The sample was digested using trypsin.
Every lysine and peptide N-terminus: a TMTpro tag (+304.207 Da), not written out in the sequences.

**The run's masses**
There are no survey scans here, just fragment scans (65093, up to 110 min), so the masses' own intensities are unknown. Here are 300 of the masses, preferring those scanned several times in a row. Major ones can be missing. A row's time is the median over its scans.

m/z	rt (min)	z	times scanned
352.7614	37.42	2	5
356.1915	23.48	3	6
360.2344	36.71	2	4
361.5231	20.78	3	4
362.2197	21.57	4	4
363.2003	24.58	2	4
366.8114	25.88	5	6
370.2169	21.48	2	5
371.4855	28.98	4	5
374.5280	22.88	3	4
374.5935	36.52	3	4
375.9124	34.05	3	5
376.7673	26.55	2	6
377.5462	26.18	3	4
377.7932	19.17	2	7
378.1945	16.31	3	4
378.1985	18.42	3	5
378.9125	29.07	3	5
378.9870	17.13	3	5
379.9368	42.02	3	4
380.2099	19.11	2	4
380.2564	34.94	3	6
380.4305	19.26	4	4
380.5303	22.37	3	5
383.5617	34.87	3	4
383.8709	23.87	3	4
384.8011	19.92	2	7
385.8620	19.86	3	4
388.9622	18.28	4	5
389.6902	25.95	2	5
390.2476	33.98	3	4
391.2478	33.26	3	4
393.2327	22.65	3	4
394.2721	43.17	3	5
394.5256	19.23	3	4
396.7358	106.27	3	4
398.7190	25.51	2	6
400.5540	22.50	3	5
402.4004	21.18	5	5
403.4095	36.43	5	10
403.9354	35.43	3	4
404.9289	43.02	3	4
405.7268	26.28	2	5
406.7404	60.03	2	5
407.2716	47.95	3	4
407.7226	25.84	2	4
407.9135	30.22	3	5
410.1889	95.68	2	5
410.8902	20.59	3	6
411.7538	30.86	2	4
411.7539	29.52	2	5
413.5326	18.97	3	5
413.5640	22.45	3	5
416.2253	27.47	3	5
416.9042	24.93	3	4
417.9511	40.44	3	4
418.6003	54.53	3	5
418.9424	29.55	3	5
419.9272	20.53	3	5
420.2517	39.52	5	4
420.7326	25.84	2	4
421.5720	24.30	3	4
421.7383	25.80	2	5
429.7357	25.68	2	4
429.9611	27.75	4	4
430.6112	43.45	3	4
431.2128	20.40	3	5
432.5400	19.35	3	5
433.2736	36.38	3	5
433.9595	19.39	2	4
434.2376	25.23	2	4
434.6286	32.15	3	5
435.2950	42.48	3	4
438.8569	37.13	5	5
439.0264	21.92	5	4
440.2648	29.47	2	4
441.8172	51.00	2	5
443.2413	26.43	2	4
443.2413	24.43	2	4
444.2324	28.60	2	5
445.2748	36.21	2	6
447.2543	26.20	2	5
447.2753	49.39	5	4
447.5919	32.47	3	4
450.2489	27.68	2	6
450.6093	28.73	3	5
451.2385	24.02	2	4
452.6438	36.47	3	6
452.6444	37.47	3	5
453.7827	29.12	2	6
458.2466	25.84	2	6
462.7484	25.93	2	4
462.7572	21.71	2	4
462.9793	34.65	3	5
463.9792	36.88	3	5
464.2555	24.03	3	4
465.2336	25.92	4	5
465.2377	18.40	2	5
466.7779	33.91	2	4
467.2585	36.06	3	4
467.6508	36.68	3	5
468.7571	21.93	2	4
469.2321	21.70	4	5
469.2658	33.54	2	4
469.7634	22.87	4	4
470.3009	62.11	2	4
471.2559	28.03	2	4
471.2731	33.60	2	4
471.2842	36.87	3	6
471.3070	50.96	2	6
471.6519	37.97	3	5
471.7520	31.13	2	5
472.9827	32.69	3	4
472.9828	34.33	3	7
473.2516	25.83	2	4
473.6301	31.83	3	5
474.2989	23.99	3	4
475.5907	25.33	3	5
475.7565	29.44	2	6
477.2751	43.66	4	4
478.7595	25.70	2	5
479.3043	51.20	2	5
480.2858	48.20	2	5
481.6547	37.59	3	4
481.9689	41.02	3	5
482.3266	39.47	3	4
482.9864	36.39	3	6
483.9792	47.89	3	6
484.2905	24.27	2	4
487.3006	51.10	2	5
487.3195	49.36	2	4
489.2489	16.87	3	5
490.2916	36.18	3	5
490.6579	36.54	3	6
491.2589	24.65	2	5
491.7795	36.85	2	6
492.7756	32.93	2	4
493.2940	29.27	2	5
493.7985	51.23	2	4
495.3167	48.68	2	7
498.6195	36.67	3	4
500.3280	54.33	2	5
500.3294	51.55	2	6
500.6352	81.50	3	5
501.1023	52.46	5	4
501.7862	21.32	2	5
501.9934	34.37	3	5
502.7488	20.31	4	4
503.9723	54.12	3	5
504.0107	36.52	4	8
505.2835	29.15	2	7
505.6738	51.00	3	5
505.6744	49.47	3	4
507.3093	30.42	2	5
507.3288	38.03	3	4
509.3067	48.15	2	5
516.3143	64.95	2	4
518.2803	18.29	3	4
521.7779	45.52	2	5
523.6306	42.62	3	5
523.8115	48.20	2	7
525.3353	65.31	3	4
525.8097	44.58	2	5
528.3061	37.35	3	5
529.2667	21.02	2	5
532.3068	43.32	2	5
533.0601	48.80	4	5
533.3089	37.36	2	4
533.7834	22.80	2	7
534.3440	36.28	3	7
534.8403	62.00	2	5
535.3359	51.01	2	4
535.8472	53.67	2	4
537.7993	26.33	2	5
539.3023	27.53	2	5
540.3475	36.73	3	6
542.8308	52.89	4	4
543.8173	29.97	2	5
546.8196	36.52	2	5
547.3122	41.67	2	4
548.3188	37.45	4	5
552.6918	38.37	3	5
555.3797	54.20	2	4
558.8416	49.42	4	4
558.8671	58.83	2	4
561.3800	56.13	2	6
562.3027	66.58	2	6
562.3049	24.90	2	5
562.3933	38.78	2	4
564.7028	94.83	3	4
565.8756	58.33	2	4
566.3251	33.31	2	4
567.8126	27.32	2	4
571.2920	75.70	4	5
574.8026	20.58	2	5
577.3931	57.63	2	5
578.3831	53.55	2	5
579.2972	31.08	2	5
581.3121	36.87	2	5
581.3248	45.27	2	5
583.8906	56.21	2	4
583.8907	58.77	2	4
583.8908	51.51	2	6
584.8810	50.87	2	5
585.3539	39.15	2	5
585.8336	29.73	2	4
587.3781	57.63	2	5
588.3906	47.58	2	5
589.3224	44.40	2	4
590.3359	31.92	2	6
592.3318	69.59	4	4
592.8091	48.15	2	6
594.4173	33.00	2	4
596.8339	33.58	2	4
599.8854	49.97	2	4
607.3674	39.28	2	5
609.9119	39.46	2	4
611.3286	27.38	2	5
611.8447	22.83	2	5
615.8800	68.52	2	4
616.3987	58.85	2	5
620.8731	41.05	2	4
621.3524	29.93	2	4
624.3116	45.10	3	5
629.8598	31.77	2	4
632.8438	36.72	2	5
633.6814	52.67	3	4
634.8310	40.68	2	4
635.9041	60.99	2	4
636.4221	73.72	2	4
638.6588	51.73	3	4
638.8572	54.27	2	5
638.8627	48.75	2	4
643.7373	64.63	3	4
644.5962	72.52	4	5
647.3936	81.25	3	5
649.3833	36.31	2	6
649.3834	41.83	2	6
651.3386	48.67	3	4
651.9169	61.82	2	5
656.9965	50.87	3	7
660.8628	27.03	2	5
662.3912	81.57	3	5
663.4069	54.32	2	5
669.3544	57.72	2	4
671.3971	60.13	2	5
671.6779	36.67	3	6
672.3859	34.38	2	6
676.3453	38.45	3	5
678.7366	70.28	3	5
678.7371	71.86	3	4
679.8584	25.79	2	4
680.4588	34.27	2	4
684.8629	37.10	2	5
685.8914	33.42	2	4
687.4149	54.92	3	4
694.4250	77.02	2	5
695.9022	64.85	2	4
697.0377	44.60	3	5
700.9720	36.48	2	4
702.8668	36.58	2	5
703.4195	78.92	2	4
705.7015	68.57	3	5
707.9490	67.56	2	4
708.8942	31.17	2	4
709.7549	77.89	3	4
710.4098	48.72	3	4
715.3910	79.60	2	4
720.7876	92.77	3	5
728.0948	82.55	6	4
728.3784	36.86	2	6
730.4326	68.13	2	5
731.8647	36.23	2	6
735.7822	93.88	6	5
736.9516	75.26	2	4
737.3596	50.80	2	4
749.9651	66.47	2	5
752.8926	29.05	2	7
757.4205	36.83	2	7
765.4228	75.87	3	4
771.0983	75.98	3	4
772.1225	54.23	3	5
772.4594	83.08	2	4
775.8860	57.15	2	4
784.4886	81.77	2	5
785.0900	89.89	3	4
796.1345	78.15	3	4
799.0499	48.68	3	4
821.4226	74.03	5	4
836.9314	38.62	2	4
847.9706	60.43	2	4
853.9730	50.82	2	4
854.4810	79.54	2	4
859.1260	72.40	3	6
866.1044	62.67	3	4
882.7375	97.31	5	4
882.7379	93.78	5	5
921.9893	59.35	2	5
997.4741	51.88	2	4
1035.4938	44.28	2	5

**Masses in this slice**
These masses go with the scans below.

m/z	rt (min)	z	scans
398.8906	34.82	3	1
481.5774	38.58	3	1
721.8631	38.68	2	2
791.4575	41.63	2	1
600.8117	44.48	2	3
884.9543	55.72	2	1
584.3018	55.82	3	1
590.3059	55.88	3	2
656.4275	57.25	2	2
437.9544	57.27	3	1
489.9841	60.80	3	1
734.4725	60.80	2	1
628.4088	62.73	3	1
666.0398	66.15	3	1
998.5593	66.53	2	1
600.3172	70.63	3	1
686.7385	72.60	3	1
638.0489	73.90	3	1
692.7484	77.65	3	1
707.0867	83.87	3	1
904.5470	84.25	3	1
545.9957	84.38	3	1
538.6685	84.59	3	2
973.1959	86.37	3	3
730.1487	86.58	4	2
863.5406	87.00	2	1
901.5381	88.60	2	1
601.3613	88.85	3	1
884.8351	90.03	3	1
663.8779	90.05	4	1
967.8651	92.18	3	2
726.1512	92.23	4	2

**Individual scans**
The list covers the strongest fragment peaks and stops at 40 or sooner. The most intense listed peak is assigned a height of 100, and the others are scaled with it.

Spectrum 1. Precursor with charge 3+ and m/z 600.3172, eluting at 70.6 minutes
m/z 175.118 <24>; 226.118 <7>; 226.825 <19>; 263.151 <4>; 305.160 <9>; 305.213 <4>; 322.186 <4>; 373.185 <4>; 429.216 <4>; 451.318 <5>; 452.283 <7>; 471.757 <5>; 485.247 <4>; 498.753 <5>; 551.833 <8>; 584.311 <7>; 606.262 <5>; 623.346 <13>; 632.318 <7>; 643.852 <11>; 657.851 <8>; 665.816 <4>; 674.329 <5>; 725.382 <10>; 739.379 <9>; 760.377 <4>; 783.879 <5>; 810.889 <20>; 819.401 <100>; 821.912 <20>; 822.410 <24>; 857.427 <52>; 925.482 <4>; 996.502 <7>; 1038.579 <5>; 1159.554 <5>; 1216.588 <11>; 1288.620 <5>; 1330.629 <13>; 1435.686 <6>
Best hit: FNGYRPQFYFR - very strong, 99%
Peak assignments:
857.43,y_6
175.12,y_1
623.35,b_3
1330.63,y_10-NH3
1216.59,y_9-NH3
739.38,b_9++
305.16,y_2-NH3
657.85,b_8++
584.31,b_7++
452.28,b_1
226.12,int(PQ)
632.32,y_4
996.50,y_7-NH3
471.76,b_5++
674.33,y_10++
498.75,y_7-NH3++
1159.55,y_8-NH3
373.19,int(PQF)
322.19,y_2
760.38,y_5
925.48,b_5-NH3
305.21,intact tag
485.25,y_3
429.22,y_6++
665.82,y_10-NH3++

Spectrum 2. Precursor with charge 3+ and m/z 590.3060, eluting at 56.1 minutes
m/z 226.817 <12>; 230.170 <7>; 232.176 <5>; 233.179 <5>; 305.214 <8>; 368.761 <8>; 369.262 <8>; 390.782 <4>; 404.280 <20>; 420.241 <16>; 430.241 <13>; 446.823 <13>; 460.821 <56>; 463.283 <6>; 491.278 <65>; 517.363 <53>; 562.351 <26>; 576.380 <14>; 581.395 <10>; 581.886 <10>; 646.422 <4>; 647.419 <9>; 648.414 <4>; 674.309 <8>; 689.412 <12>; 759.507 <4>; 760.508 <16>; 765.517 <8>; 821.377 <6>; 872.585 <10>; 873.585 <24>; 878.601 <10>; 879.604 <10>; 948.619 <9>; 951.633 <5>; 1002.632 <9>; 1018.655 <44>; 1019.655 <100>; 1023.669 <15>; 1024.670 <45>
Best hit: GEVVASTFDEPASR - strong, 90%
Peak assignments:
491.28,b_2
562.35,a_3
430.24,y_4
689.41,b_4
305.21,intact tag
674.31,y_6
821.38,y_7
463.28,a_2

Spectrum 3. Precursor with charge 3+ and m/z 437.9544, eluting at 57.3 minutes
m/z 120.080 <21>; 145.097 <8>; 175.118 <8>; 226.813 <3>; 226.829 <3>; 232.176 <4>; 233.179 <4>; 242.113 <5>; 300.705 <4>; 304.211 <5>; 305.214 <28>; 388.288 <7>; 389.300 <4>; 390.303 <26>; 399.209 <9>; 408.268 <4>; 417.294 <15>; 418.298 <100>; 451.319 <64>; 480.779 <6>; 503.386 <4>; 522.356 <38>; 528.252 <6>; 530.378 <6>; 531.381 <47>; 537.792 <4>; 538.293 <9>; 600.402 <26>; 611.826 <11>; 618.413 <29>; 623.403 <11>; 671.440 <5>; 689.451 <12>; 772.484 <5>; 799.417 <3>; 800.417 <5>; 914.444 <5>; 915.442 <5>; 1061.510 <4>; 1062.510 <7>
Best hit: IISATAK - very strong, 99%
Peak assignments:
418.30,b_1
451.32,y_1
531.38,b_2
522.36,y_2
618.41,b_3
305.21,intact tag
600.40,b_3-H2O
390.30,a_1
689.45,b_4
623.40,y_3
671.44,b_4-H2O
772.48,b_5-H2O
503.39,a_2

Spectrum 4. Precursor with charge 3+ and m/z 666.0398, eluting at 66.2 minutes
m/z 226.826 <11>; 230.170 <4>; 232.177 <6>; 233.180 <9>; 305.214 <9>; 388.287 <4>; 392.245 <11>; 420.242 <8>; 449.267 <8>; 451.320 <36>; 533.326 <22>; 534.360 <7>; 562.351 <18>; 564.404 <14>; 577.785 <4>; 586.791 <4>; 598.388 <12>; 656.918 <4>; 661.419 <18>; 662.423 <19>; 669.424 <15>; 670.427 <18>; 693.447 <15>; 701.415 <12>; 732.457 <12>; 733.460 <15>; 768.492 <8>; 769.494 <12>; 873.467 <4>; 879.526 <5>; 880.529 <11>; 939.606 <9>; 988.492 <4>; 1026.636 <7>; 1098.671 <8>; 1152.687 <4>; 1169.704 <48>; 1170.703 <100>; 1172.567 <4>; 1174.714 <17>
Best hit: DIPADGDTTIEIK - very strong, 99%
Peak assignments:
451.32,y_1
533.33,b_2
693.45,y_3
564.40,y_2
701.42,b_4
392.25,a_1
305.21,intact tag
420.24,b_1
988.49,b_7
1172.57,b_9-H2O
873.47,b_6
Likely also present: SGIVAFK, 2+, precursor 665.42. Ions: b_2 449.27, b_3 562.35, y_2 598.39, b_4 661.42, y_3 669.42, b_5 732.46, y_4 768.49, b_6 879.53

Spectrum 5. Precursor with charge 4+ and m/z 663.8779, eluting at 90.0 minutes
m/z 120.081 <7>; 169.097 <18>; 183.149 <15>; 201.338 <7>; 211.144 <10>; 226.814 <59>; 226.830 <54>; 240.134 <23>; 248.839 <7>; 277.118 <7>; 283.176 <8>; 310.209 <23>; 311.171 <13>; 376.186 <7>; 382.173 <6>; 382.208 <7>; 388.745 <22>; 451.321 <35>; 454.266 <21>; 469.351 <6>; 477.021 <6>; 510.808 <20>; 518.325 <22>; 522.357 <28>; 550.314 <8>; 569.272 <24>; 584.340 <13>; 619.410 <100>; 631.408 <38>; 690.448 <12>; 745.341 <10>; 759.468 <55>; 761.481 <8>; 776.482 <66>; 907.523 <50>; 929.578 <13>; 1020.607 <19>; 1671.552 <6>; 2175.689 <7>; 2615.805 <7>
Best hit: TGSLIMIFEVEGAAPAAAPAK - very strong, 99%
Peak assignments:
619.41,y_3
776.48,b_5
907.52,b_6
451.32,y_1
522.36,y_2
240.13,int(AAP)
310.21,y_3++
1020.61,b_7
169.10,int(AP)
929.58,y_7
311.17,int(AAPA)
690.45,y_4
550.31,b_3
761.48,y_5
277.12,int(FE)
120.08,immonium F
376.19,int(FEV)

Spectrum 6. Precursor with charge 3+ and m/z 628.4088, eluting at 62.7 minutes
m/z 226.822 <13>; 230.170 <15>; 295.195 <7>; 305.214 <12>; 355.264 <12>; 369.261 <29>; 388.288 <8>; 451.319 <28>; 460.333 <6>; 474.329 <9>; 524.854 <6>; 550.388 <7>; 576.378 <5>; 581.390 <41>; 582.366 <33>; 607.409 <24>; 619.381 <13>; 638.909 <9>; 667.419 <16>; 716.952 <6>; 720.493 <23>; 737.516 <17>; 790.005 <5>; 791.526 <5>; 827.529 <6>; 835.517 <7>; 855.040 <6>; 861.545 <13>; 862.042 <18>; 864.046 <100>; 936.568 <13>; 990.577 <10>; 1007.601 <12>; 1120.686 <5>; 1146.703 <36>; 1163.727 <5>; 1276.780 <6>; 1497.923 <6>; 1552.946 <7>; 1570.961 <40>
Best hit: KPITDLGVK - very strong, 99%
Peak assignments:
1146.70,y_8
582.37,b_5++
369.26,b_1++
451.32,y_1
607.41,y_3
720.49,y_4
737.52,b_1
667.42,b_7++
936.57,y_6
305.21,intact tag
638.91,b_6++
474.33,b_3++
550.39,y_2
835.52,y_5
716.95,b_8++
524.85,b_4++
1163.73,b_5

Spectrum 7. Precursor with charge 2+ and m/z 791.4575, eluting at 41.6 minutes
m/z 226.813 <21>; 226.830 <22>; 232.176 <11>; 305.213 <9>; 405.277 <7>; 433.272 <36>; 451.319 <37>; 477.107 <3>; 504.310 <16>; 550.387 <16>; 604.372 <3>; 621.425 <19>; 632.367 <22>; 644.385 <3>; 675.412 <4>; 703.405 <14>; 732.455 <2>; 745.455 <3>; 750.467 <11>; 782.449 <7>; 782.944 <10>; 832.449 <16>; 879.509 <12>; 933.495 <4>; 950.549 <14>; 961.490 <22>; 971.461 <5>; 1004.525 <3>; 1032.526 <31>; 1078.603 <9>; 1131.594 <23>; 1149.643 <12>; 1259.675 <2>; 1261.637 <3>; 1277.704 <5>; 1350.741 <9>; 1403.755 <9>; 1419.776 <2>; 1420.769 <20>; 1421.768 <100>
Best hit: QAQAEEAVK - very strong, 99%
Peak assignments:
451.32,y_1
433.27,b_1
1032.53,b_7
1131.59,b_8
632.37,b_3
961.49,b_6
621.43,y_3
504.31,b_2
832.45,b_5
550.39,y_2
703.41,b_4
950.55,y_6
1149.64,y_8
879.51,y_5
750.47,y_4
782.94,parent-NH3++
305.21,intact tag
1078.60,y_7
782.45,parent-H2O++
405.28,a_1
675.41,a_4
933.50,a_6
604.37,a_3
1004.53,a_7
732.46,y_4-H2O

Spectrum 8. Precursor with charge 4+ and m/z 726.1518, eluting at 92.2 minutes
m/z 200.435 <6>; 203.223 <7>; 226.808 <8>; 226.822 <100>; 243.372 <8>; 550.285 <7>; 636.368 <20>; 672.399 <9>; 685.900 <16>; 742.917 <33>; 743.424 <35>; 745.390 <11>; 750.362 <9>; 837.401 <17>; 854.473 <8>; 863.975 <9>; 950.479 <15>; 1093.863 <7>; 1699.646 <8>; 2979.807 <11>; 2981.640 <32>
Best hit: YAGQDKVNPGSIILSAEMMLR - strong, 90%
Peak assignments:
743.42,b_8++ M+1
742.92,b_8++
636.37,b_6++
837.40,y_7
685.90,b_7++
950.48,y_8
750.36,y_6
854.47,b_11-H2O++
550.29,y_4

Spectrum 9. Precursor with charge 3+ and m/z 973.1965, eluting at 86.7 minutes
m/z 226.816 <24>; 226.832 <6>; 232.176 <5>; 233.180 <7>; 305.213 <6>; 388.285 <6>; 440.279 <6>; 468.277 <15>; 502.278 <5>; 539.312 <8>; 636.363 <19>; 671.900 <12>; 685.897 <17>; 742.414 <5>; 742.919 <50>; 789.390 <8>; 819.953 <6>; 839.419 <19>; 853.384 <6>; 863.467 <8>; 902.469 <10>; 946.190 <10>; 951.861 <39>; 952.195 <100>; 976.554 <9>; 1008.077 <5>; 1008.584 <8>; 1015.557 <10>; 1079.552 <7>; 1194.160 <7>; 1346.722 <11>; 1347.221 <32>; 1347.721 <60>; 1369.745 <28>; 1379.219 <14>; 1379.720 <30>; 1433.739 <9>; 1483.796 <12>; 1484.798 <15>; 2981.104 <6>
Relative to scan 8, the neutral mass is about 15.99 Da heavier. The peaks in common include that scan's b_6++, b_7++ and b_8++. Moved by the same mass: scan 8's y_7 to 853.38.
Best hit: YAGQDKVNPGSIILSAEMM[+15.9949]LR - weak, 55%; or YAGQDKVNPGSIILSAEM[+15.9949]MLR - weak, 40%
The peaks do not settle the modification site.
Peak assignments for the leading candidate:
952.20,parent-CH4SO+++ M+1
742.92,b_8++
951.86,parent-CH4SO+++
1369.75,y_13-CH4SO
636.36,b_6++
839.42,b_5
685.90,b_7++
468.28,b_1
1484.80,y_14-CH4SO M+1
1483.80,y_14-CH4SO
902.47,y_8-CH4SO
1015.56,y_9-CH4SO
1433.74,y_13
976.55,b_13++
539.31,b_2
863.47,b_11++
789.39,y_7-CH4SO
1079.55,y_9
305.21,intact tag
819.95,b_10++
853.38,y_7
440.28,a_1
502.28,y_4-CH4SO

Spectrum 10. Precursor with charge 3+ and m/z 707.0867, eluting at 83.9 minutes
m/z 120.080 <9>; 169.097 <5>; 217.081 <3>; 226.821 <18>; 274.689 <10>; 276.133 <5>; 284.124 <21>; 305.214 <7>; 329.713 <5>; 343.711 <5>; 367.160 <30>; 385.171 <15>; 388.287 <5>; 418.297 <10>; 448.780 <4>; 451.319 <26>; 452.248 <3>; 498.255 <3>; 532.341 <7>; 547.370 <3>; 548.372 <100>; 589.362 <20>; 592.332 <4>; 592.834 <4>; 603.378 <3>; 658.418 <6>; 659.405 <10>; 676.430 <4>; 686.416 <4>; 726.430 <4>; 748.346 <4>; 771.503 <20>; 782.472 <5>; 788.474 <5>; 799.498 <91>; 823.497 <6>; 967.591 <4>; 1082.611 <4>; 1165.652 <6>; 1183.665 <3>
Best hit: LNGPLPADTLFQPK - very strong, 99%
Peak assignments:
548.37,y_2
799.50,b_5
451.32,y_1
284.12,int(PAD)
589.36,b_3
771.50,a_5
385.17,int(PADT)
418.30,b_1
274.69,y_2++
659.41,y_3-NH3
120.08,immonium F
532.34,b_2
305.21,intact tag
823.50,y_4
658.42,y_3-H2O
1165.65,b_9-H2O
169.10,int(PA)
276.13,int(FQ)
782.47,b_5-NH3
967.59,b_7
1082.61,b_8
686.42,b_4
676.43,y_3
1183.67,b_9
217.08,int(DT)
498.26,int(PADTL)

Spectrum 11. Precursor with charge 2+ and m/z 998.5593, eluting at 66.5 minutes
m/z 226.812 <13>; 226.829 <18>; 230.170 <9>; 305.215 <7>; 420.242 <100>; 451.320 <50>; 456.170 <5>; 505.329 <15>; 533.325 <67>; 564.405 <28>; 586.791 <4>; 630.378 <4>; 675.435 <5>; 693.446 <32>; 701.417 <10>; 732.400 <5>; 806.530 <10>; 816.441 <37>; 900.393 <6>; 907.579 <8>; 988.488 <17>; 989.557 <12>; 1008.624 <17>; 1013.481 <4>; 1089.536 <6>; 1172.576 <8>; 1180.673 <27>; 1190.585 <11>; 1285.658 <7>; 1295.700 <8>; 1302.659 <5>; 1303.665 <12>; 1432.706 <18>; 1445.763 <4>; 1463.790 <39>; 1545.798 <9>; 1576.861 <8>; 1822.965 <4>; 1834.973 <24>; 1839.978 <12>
Same neutral mass as scan 4, in a different charge state and at about the same time. Shared peaks include scan 4's b_1, b_2, b_4, b_7, y_1, y_2 and y_3.
Best hit: DIPADGDTTIEIK - very strong, 99%
Peak assignments:
420.24,b_1
533.33,b_2
451.32,y_1
1463.79,y_11
816.44,b_5
693.45,y_3
564.41,y_2
1180.67,y_8
1432.71,b_11
1008.62,y_6
988.49,b_7
505.33,a_2
1303.67,b_10
989.56,parent-H2O++
1190.59,b_9
806.53,y_4
701.42,b_4
1545.80,b_12
1172.58,b_9-H2O
907.58,y_5
1576.86,y_12
1295.70,y_9
1285.66,b_10-H2O
305.22,intact tag
1089.54,b_8
675.44,y_3-H2O
732.40,y_11++
456.17,int(PADGD)
630.38,b_3

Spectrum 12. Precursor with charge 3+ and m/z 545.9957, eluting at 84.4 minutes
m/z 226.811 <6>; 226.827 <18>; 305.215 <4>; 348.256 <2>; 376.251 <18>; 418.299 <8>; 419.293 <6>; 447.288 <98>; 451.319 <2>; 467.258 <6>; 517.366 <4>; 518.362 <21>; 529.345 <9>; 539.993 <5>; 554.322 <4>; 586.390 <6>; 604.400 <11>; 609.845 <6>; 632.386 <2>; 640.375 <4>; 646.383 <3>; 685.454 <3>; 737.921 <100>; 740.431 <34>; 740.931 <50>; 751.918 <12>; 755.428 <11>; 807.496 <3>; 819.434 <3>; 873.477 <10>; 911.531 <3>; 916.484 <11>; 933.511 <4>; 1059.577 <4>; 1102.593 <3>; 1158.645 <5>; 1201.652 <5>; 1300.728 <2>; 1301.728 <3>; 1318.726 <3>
Best hit: IVSVPVGEALLGR with a sodium ion in place of a proton (+21.982 Da); the site is not settled - weak, 40%; or other - weak, 60%
Peak assignments:
916.48,y_9-NH3
604.40,b_3
529.35,y_5
418.30,b_1
586.39,b_3-H2O
609.85,y_12++
467.26,y_9++
539.99,parent-H2O+++
1201.65,y_12-NH3
517.37,b_2
305.22,intact tag
933.51,y_9
685.45,b_4-H2O
1102.59,y_11-NH3
819.43,y_8-NH3

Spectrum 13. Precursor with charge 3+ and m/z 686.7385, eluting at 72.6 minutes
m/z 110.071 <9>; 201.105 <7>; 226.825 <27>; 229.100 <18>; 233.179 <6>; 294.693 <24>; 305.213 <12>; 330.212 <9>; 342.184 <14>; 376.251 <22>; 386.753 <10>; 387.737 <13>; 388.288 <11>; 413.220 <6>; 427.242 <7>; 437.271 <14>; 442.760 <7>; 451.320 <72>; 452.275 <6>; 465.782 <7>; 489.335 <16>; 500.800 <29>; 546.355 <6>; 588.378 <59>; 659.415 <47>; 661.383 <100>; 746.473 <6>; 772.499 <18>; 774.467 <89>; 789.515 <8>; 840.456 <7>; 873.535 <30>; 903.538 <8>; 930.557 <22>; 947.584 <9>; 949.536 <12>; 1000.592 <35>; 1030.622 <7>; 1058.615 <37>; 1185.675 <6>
Best hit: AIGDIVGQPMLAHK - very strong, 99%
Peak assignments:
661.38,b_4
774.47,b_5
451.32,y_1
588.38,y_2
659.42,y_3
1058.62,b_8
1000.59,y_6
873.54,b_6
500.80,y_6++
294.69,y_2++
376.25,b_1
930.56,b_7
772.50,y_4
229.10,int(PM)
489.34,b_2
342.18,int(PML)
305.21,intact tag
386.75,y_4++
330.21,y_3++
110.07,immonium H
903.54,y_5
1030.62,a_8
201.11,int(PM-CO)
1185.68,y_8
546.36,b_3
413.22,int(PMLA)
746.47,a_5
452.28,y_5++

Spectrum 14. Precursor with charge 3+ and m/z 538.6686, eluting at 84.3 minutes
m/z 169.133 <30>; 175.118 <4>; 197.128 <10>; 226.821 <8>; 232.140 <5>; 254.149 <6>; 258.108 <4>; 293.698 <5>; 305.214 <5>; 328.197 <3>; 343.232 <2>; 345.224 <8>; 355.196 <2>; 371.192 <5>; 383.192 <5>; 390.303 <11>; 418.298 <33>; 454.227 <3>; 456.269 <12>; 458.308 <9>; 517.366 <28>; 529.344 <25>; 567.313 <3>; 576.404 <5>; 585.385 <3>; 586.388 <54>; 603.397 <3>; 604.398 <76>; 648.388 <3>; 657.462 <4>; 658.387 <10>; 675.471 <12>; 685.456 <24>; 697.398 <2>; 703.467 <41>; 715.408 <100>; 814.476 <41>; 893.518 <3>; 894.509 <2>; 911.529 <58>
Best hit: IVSVPVGEALLGR - very strong, 99%
Peak assignments:
715.41,y_7
604.40,b_3
911.53,y_9
586.39,b_3-H2O
703.47,b_4
814.48,y_8
418.30,b_1
169.13,int(VP-CO)
517.37,b_2
529.34,y_5
685.46,b_4-H2O
675.47,a_4
456.27,y_9++
390.30,a_1
197.13,int(VP)
658.39,y_6
458.31,y_4
345.22,y_3
254.15,int(PVG)
371.19,int(GEAL)
232.14,y_2
305.21,intact tag
383.19,int(PVGE)
576.40,a_3
175.12,y_1
258.11,int(GEA)
567.31,int(PVGEAL)
328.20,y_3-NH3
454.23,int(PVGEA)
893.52,y_9-H2O
697.40,y_7-H2O
894.51,y_9-NH3

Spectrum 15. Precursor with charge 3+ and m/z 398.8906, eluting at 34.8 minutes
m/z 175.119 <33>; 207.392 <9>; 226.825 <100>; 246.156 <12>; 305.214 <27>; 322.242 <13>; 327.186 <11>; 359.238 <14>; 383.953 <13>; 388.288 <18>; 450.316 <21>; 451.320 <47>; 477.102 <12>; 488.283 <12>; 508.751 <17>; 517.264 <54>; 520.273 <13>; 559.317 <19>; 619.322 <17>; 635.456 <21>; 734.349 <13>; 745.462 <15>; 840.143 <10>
Best hit: RDMEIAR - very strong, 99%
Peak assignments:
175.12,y_1
305.21,intact tag
559.32,b_2-NH3
619.32,y_5
359.24,y_3
734.35,y_6
488.28,y_4
246.16,y_2

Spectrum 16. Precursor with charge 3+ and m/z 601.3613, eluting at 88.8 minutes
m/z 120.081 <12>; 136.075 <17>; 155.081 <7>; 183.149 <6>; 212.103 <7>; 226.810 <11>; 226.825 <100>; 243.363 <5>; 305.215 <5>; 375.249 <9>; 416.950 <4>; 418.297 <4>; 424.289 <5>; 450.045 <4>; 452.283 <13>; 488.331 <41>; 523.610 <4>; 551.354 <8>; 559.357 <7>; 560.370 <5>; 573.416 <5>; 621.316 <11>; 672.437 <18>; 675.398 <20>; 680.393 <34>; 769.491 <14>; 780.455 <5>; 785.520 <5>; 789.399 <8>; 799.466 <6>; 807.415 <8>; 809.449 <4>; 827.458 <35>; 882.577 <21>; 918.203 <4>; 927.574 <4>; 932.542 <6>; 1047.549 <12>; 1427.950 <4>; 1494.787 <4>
Best hit: SNDVSLPILVLTAR - strong, 90%
Peak assignments:
882.58,y_8
672.44,y_6
621.32,b_3
789.40,b_5-H2O
807.42,b_5
559.36,y_5
305.22,intact tag
785.52,y_7
Likely also present: LAADVTGVPTLLVAR, 3+, precursor 600.70. Ions: b_3 560.37, b_4 675.40, y_7 769.49, b_7 932.54

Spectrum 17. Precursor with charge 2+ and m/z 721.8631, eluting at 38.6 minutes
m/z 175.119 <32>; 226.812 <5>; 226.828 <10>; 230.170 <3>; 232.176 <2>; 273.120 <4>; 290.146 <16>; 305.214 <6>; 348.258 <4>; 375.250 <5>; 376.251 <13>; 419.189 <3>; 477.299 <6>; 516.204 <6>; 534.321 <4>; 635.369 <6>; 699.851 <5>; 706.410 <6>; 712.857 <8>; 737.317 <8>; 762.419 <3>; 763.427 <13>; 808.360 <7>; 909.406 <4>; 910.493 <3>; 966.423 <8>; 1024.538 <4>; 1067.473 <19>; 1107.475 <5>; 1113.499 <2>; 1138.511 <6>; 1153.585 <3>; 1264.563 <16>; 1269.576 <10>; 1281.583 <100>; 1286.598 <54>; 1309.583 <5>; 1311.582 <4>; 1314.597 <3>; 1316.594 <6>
Best hit: ATGTAGFNEDR - very strong, 99%
Peak assignments:
175.12,y_1
1067.47,y_10
290.15,y_2
763.43,b_6
376.25,b_1
712.86,parent-H2O++
966.42,y_9
737.32,y_6
808.36,y_7
706.41,b_5
305.21,intact tag
516.20,y_4-NH3
635.37,b_4
477.30,b_2
909.41,y_8
273.12,y_2-NH3
534.32,b_3
348.26,a_1
1024.54,b_8
1153.59,b_9
910.49,b_7
419.19,y_3

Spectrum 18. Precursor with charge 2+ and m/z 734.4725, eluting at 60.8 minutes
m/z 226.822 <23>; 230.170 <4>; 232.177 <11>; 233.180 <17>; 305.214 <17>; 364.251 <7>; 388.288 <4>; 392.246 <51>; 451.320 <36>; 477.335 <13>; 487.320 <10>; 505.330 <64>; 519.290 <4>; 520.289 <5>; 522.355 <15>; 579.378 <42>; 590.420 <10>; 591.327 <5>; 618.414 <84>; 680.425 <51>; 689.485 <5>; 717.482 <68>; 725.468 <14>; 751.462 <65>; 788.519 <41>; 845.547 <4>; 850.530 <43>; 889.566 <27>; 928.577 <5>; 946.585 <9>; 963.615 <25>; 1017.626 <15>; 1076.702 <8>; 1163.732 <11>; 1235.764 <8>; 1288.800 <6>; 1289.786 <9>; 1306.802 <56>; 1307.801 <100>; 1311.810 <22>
Best hit: SIIVATGAK - very strong, 99%
Peak assignments:
618.41,b_3
717.48,b_4
751.46,y_5
505.33,b_2
680.43,y_4
392.25,b_1
850.53,y_6
579.38,y_3
788.52,b_5
451.32,y_1
889.57,b_6
963.62,y_7
305.21,intact tag
522.36,y_2
1017.63,b_8
725.47,parent-H2O++
477.34,a_2
487.32,b_2-H2O
590.42,a_3
946.59,b_7
1076.70,y_8
364.25,a_1
928.58,b_7-H2O
689.49,a_4

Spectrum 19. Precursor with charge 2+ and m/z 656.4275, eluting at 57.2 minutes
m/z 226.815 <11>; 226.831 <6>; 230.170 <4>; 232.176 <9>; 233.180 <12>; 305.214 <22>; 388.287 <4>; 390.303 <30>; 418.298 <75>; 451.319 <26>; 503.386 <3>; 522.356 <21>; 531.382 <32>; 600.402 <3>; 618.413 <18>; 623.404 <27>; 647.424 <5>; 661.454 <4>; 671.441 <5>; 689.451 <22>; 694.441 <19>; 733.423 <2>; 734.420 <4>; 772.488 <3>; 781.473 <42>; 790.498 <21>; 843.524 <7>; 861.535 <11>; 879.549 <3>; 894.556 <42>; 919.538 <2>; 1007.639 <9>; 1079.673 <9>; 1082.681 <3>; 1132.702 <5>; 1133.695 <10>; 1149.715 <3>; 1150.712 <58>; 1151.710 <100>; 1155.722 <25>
Same neutral mass as scan 3, at another charge and at about the same time. Shared peaks include that scan's b_1, b_2, b_3, b_4, y_1, y_2 and y_3.
Best hit: IISATAK - very strong, 99%
Peak assignments:
418.30,b_1
894.56,y_6
781.47,y_5
531.38,b_2
390.30,a_1
623.40,y_3
451.32,y_1
689.45,b_4
305.21,intact tag
790.50,b_5
522.36,y_2
694.44,y_4
618.41,b_3
861.54,b_6
843.52,b_6-H2O
647.42,parent-H2O++
671.44,b_4-H2O
661.45,a_4
772.49,b_5-H2O
600.40,b_3-H2O
503.39,a_2

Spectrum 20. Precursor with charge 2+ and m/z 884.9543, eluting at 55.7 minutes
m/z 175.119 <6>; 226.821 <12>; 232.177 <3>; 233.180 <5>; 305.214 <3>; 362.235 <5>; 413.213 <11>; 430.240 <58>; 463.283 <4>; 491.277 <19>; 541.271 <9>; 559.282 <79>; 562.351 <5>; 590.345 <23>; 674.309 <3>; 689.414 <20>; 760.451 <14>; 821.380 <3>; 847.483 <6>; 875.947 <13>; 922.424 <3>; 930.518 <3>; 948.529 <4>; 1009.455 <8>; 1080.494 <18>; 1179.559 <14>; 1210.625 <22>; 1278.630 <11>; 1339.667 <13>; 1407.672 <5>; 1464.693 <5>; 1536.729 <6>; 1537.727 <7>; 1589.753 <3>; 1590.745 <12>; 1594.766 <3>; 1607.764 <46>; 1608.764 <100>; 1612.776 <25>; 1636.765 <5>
The same neutral mass as scan 2, in a different charge state and at about the same time. Recurring here: scan 2's b_2, b_4, y_4, y_6 and y_7.
Best hit: GEVVASTFDEPASR - very strong, 99%
Peak assignments:
559.28,y_5
430.24,y_4
590.35,b_3
1210.63,b_9
689.41,b_4
491.28,b_2
1080.49,y_10
760.45,b_5
1179.56,y_11
1339.67,b_10
875.95,parent-H2O++
1278.63,y_12
413.21,y_4-NH3
541.27,y_5-H2O
1009.46,y_9
175.12,y_1
847.48,b_6
362.24,b_1
562.35,a_3
1407.67,y_13
948.53,b_7
463.28,a_2
930.52,b_7-H2O
922.42,y_8
305.21,intact tag
821.38,y_7
674.31,y_6

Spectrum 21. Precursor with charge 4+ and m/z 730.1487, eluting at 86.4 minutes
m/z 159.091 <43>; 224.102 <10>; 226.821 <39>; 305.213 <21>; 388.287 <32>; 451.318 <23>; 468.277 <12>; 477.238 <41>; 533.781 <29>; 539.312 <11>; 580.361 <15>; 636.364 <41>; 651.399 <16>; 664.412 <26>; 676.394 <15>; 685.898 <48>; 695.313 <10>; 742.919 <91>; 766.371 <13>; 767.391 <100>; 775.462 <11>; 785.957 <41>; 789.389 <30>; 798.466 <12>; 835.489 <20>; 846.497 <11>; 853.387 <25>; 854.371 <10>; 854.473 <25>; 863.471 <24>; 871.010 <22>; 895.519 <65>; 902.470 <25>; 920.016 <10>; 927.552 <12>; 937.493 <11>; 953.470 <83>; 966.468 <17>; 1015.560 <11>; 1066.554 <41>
Compared with scan 8, the neutral mass is about 15.99 Da heavier. Shared peaks include that scan's b_6++, b_7++ and b_8++. Shifted by that mass: that scan's y_7 to 853.39, y_8 to 966.47.
Best hit: YAGQDKVNPGSIILSAEMM[+15.9949]LR - moderate, 70%; or YAGQDKVNPGSIILSAEM[+15.9949]MLR - very weak, 25%
The peaks do not settle the modification site.
Peak assignments for the leading candidate:
742.92,b_8++
685.90,b_7++
636.36,b_6++
789.39,y_7-CH4SO
853.39,y_7
854.47,b_11-H2O++
902.47,y_8-CH4SO
863.47,b_11++
305.21,intact tag
966.47,y_8
676.39,int(QDK)
468.28,b_1
539.31,b_2
1015.56,y_9-CH4SO
775.46,int(QDKV)
695.31,y_5
920.02,b_12++
Likely also present: MTTEWLIAVNEKPFAEK, 4+, precursor 730.67. Ions: y_1 451.32, y_2 580.36, y_3 651.40, b_4 767.39, y_4 798.47, y_5 895.52, b_5 953.47, b_6 1066.55

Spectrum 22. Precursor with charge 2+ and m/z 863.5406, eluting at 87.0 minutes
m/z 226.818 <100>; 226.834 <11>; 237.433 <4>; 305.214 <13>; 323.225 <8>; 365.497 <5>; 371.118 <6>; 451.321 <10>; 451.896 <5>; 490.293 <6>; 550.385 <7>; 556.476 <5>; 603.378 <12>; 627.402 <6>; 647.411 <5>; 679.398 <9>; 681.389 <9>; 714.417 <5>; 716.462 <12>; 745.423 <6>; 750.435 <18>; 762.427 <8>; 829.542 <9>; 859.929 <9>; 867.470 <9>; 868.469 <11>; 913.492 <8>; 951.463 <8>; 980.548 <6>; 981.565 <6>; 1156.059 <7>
Best hit: NAILIVEFAK - moderate, 80%; or other - very weak, 20%
Peak assignments:
305.21,intact tag
716.46,b_4
603.38,b_3
451.32,y_1
829.54,b_5
490.29,b_2

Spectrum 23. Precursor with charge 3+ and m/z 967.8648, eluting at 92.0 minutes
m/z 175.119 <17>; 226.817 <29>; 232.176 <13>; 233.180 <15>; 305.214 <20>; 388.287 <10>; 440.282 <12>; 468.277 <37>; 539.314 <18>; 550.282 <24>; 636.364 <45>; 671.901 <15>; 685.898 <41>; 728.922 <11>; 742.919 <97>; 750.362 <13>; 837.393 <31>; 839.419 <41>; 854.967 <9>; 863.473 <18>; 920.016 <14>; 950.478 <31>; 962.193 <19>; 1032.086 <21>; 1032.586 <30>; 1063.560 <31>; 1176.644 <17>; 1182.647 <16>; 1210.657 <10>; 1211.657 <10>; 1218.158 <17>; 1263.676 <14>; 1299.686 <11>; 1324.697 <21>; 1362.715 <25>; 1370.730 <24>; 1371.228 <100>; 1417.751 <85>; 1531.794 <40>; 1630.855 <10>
Same neutral mass as scan 8, at another charge and at about the same time. Shared peaks include that scan's b_6++, b_7++, b_8++, y_4, y_6, y_7 and y_8.
Best hit: YAGQDKVNPGSIILSAEMMLR - very strong, 99%
Peak assignments:
742.92,b_8++
1417.75,y_13
636.36,b_6++
685.90,b_7++
839.42,b_5
1531.79,y_14
468.28,b_1
837.39,y_7
950.48,y_8
1063.56,y_9
1032.59,y_16++ M+1
550.28,y_4
1032.09,y_16++
305.21,intact tag
962.19,parent-NH3+++
539.31,b_2
863.47,b_11++
1176.64,y_10
175.12,y_1
920.02,b_12++
1263.68,y_11
750.36,y_6
440.28,a_1
1630.86,y_15
854.97,b_11-NH3++

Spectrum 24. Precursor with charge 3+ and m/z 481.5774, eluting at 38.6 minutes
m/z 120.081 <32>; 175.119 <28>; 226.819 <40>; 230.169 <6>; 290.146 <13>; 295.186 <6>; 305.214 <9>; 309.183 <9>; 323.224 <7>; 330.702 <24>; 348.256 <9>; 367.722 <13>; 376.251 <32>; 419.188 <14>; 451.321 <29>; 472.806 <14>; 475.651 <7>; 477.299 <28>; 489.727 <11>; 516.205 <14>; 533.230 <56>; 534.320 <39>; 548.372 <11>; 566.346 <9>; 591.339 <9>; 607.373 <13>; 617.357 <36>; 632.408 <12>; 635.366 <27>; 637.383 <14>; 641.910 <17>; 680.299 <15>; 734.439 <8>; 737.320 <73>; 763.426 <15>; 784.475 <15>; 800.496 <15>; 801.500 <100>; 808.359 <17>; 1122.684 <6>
The same neutral mass as scan 17, at another charge and at about the same time. The peaks in common include that scan's b_3, b_4, b_6, y_1, y_2, y_3, y_6 and y_7.
Best hit: ATGTAGFNEDR - very strong, 99%
Peak assignments:
737.32,y_6
533.23,y_4
534.32,b_3
617.36,b_4-H2O
120.08,immonium F
376.25,b_1
175.12,y_1
477.30,b_2
635.37,b_4
808.36,y_7
680.30,y_5
763.43,b_6
516.21,y_4-NH3
419.19,y_3
607.37,a_4
290.15,y_2
348.26,a_1
305.21,intact tag

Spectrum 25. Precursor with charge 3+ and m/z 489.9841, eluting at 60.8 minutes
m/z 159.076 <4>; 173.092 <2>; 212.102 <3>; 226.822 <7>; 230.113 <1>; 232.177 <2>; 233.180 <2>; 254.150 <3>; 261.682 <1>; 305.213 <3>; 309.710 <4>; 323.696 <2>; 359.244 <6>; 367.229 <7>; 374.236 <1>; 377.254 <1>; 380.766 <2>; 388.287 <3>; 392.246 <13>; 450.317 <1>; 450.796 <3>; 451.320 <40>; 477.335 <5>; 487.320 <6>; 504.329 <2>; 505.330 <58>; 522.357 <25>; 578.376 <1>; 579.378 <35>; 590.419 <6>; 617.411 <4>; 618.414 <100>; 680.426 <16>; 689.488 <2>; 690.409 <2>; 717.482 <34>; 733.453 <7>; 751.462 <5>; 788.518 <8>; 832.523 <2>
The same neutral mass as scan 18, at another charge and at about the same time. Recurring here: scan 18's b_3, b_4, b_5, y_1, y_2, y_3, y_4 and y_5.
Best hit: SIIVATGAK - very strong, 99%
Peak assignments:
618.41,b_3
505.33,b_2
451.32,y_1
579.38,y_3
717.48,b_4
522.36,y_2
680.43,y_4
392.25,b_1
788.52,b_5
733.45,y_5-H2O
367.23,y_5-H2O++
590.42,a_3
487.32,b_2-H2O
751.46,y_5
477.34,a_2
159.08,int(TG)
305.21,intact tag
212.10,int(ATG-H2O)
689.49,a_4
832.52,y_6-H2O
173.09,int(AT)
261.68,y_2++
230.11,int(ATG)

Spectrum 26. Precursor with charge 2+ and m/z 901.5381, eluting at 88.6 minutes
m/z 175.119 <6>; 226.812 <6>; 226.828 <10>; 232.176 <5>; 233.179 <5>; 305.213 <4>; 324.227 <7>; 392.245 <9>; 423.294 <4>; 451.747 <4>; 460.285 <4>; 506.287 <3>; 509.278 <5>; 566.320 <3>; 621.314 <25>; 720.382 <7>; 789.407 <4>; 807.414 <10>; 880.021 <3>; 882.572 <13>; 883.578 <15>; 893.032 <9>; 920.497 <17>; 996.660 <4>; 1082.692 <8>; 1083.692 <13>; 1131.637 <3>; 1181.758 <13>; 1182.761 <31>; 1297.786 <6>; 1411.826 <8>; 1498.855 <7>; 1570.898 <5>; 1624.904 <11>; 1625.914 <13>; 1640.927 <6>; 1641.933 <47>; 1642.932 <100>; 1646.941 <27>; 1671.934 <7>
The same neutral mass as scan 16, at another charge and at about the same time. The peaks in common include scan 16's b_3, b_5 and y_8.
Best hit: SNDVSLPILVLTAR - very strong, 99%
Peak assignments:
621.31,b_3
920.50,b_6
1181.76,y_11
882.57,y_8
807.41,b_5
392.25,b_1
1082.69,y_10
720.38,b_4
324.23,int(LPI)
175.12,y_1
460.29,y_4
305.21,intact tag
423.29,int(PILV)
789.41,b_5-H2O
506.29,b_2

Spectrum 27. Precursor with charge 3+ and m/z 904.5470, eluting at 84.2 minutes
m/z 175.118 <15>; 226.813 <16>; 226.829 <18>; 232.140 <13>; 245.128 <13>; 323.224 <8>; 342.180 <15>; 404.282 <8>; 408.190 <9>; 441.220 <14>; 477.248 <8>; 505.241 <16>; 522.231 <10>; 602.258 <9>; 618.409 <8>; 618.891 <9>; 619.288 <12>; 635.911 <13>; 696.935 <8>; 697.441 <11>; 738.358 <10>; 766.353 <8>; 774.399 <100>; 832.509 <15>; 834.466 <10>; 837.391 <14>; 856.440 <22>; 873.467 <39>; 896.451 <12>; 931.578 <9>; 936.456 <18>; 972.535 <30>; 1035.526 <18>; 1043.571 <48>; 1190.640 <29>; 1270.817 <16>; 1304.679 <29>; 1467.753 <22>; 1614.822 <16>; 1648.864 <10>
Best hit: VTIVDVQPDGLPGLSKPLVR - strong, 90%
Peak assignments:
1270.82,y_9
832.51,b_5
175.12,y_1
635.91,y_9++
931.58,b_6
404.28,b_1
618.41,b_3

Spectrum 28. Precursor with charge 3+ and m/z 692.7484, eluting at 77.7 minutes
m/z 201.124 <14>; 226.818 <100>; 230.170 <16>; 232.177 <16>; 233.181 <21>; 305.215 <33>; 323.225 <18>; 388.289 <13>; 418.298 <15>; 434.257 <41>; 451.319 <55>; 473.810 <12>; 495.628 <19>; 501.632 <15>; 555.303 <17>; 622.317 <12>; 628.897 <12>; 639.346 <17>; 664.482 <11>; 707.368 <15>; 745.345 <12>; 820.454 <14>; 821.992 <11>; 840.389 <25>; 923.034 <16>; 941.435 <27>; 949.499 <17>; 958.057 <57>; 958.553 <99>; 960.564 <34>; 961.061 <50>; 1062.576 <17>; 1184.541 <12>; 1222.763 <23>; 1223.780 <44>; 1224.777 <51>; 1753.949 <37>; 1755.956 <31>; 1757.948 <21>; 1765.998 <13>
Best hit: EWSIELMKK - very strong, 99%
Peak assignments:
451.32,y_1
434.26,b_1
305.22,intact tag
949.50,b_5
1062.58,b_6
707.37,b_3
820.45,b_4
628.90,y_5++
821.99,y_8++

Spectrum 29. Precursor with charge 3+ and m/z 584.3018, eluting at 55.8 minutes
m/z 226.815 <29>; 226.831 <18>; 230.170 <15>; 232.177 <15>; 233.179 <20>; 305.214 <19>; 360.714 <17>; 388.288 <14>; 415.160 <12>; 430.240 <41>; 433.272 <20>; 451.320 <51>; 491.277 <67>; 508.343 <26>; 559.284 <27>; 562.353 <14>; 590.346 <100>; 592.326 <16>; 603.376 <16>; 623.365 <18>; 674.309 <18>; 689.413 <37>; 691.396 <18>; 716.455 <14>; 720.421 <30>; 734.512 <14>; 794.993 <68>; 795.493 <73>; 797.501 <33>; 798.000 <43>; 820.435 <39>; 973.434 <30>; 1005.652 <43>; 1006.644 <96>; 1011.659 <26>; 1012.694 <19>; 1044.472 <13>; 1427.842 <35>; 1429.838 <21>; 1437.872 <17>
Best hit: GEVVAST[-18.0106]FDEPASR - very weak, 20%; or GEVVAS[-18.0106]TFDEPASR - very weak, 15%; or other - moderate, 65%
The peaks do not settle the modification site.
Peak assignments for the leading candidate:
590.35,b_3
491.28,b_2
430.24,y_4
689.41,b_4
973.43,y_9-H2O
559.28,y_5
305.21,intact tag
674.31,y_6
562.35,a_3
1044.47,y_10-H2O

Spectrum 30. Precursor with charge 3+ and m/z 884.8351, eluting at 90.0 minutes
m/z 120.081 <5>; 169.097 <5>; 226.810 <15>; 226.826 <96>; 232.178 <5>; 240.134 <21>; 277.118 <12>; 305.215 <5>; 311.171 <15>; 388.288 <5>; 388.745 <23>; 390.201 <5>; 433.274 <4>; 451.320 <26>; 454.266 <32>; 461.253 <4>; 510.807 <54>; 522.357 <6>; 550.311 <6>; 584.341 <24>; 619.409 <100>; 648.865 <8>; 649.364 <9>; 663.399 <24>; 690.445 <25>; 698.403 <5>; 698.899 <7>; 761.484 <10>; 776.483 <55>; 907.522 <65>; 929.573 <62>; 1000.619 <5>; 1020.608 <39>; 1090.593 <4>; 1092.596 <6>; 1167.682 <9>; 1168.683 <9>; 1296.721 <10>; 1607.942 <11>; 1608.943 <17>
Same neutral mass as scan 5, at another charge and at about the same time. The peaks in common include scan 5's b_6, b_7, y_1, y_2, y_3, y_4, y_5 and y_7.
Best hit: TGSLIMIFEVEGAAPAAAPAK - very strong, 99%
Peak assignments:
619.41,y_3
907.52,b_6
929.57,y_7
776.48,b_5
1020.61,b_7
451.32,y_1
690.45,y_4
663.40,b_4
240.13,int(AAP)
311.17,int(AAPA)
277.12,int(FE)
761.48,y_5
1296.72,b_9
1168.68,b_8 M+1
1167.68,b_8
522.36,y_2
550.31,b_3
1000.62,y_8
390.20,int(IFE)
169.10,int(AP)
120.08,immonium F
305.22,intact tag

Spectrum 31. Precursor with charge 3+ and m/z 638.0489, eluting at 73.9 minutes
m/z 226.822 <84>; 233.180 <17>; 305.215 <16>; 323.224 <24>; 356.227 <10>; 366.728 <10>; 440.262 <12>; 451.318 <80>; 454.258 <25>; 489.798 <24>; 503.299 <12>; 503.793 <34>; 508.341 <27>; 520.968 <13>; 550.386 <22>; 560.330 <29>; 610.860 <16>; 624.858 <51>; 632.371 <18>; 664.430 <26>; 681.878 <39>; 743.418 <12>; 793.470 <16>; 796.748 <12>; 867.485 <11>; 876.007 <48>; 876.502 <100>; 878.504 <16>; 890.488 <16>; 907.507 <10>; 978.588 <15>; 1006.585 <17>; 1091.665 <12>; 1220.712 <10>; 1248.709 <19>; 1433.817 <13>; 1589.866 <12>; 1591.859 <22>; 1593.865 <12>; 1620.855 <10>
Best hit: RPAMFVLENVK - very strong, 99%
Peak assignments:
451.32,y_1
624.86,b_8++
681.88,b_9++
503.79,b_6++
560.33,b_7++
664.43,y_3
454.26,b_5++
550.39,y_2
1248.71,b_8
632.37,parent-NH3+++
1006.59,b_6
305.22,intact tag
890.49,b_5-NH3
793.47,y_4
978.59,a_6
1433.82,y_10-H2O
743.42,b_4-NH3
1220.71,a_8
907.51,b_5

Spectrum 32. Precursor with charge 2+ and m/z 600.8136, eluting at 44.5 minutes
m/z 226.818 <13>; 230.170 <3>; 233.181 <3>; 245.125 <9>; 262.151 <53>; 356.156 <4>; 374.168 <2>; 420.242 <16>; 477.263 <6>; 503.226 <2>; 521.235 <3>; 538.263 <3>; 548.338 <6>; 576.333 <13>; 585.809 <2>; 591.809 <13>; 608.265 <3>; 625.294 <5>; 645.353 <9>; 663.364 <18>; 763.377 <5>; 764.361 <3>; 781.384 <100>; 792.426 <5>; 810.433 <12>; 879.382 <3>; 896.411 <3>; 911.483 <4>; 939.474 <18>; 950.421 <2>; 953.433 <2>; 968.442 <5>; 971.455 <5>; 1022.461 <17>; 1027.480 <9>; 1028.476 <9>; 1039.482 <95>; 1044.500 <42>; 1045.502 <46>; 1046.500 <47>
Best hit: DGVSFESR - very strong, 99%
Peak assignments:
781.38,y_7
262.15,y_2
663.36,b_4
939.47,b_6
420.24,b_1
591.81,parent-H2O++
576.33,b_3
810.43,b_5
645.35,b_4-H2O
245.13,y_2-NH3
548.34,a_3
477.26,b_2
763.38,y_7-H2O
792.43,b_5-H2O
625.29,y_5
911.48,a_6
538.26,y_4
764.36,y_7-NH3
521.24,y_4-NH3
608.27,y_5-NH3
374.17,y_3-NH3

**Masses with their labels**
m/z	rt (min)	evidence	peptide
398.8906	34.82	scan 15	RDMEIAR
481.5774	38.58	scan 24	ATGTAGFNEDR
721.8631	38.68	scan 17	ATGTAGFNEDR
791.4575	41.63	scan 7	QAQAEEAVK
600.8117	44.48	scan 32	DGVSFESR
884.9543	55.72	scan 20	GEVVASTFDEPASR
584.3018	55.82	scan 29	GEVVAST[-18.0106]FDEPASR (only a guess)
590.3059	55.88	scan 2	GEVVASTFDEPASR
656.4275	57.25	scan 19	IISATAK
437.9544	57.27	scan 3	IISATAK
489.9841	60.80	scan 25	SIIVATGAK
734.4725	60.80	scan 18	SIIVATGAK
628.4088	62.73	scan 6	KPITDLGVK
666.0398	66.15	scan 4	DIPADGDTTIEIK
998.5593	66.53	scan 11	DIPADGDTTIEIK
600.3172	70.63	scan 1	FNGYRPQFYFR
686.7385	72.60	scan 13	AIGDIVGQPMLAHK
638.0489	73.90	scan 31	RPAMFVLENVK
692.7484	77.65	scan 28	EWSIELMKK
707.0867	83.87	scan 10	LNGPLPADTLFQPK
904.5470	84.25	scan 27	VTIVDVQPDGLPGLSKPLVR
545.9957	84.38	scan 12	IVSVPVGEALLGR with a sodium ion in place of a proton (+21.982 Da) (unlocalised) (only a guess)
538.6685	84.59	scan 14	IVSVPVGEALLGR
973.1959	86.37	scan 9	YAGQDKVNPGSIILSAEMM[+15.9949]LR (site uncertain)
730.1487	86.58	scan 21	YAGQDKVNPGSIILSAEMM[+15.9949]LR (site uncertain)
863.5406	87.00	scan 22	NAILIVEFAK (uncertain)
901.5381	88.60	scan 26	SNDVSLPILVLTAR
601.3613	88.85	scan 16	SNDVSLPILVLTAR
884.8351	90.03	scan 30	TGSLIMIFEVEGAAPAAAPAK
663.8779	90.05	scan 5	TGSLIMIFEVEGAAPAAAPAK
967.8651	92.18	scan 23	YAGQDKVNPGSIILSAEMMLR
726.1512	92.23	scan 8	YAGQDKVNPGSIILSAEMMLR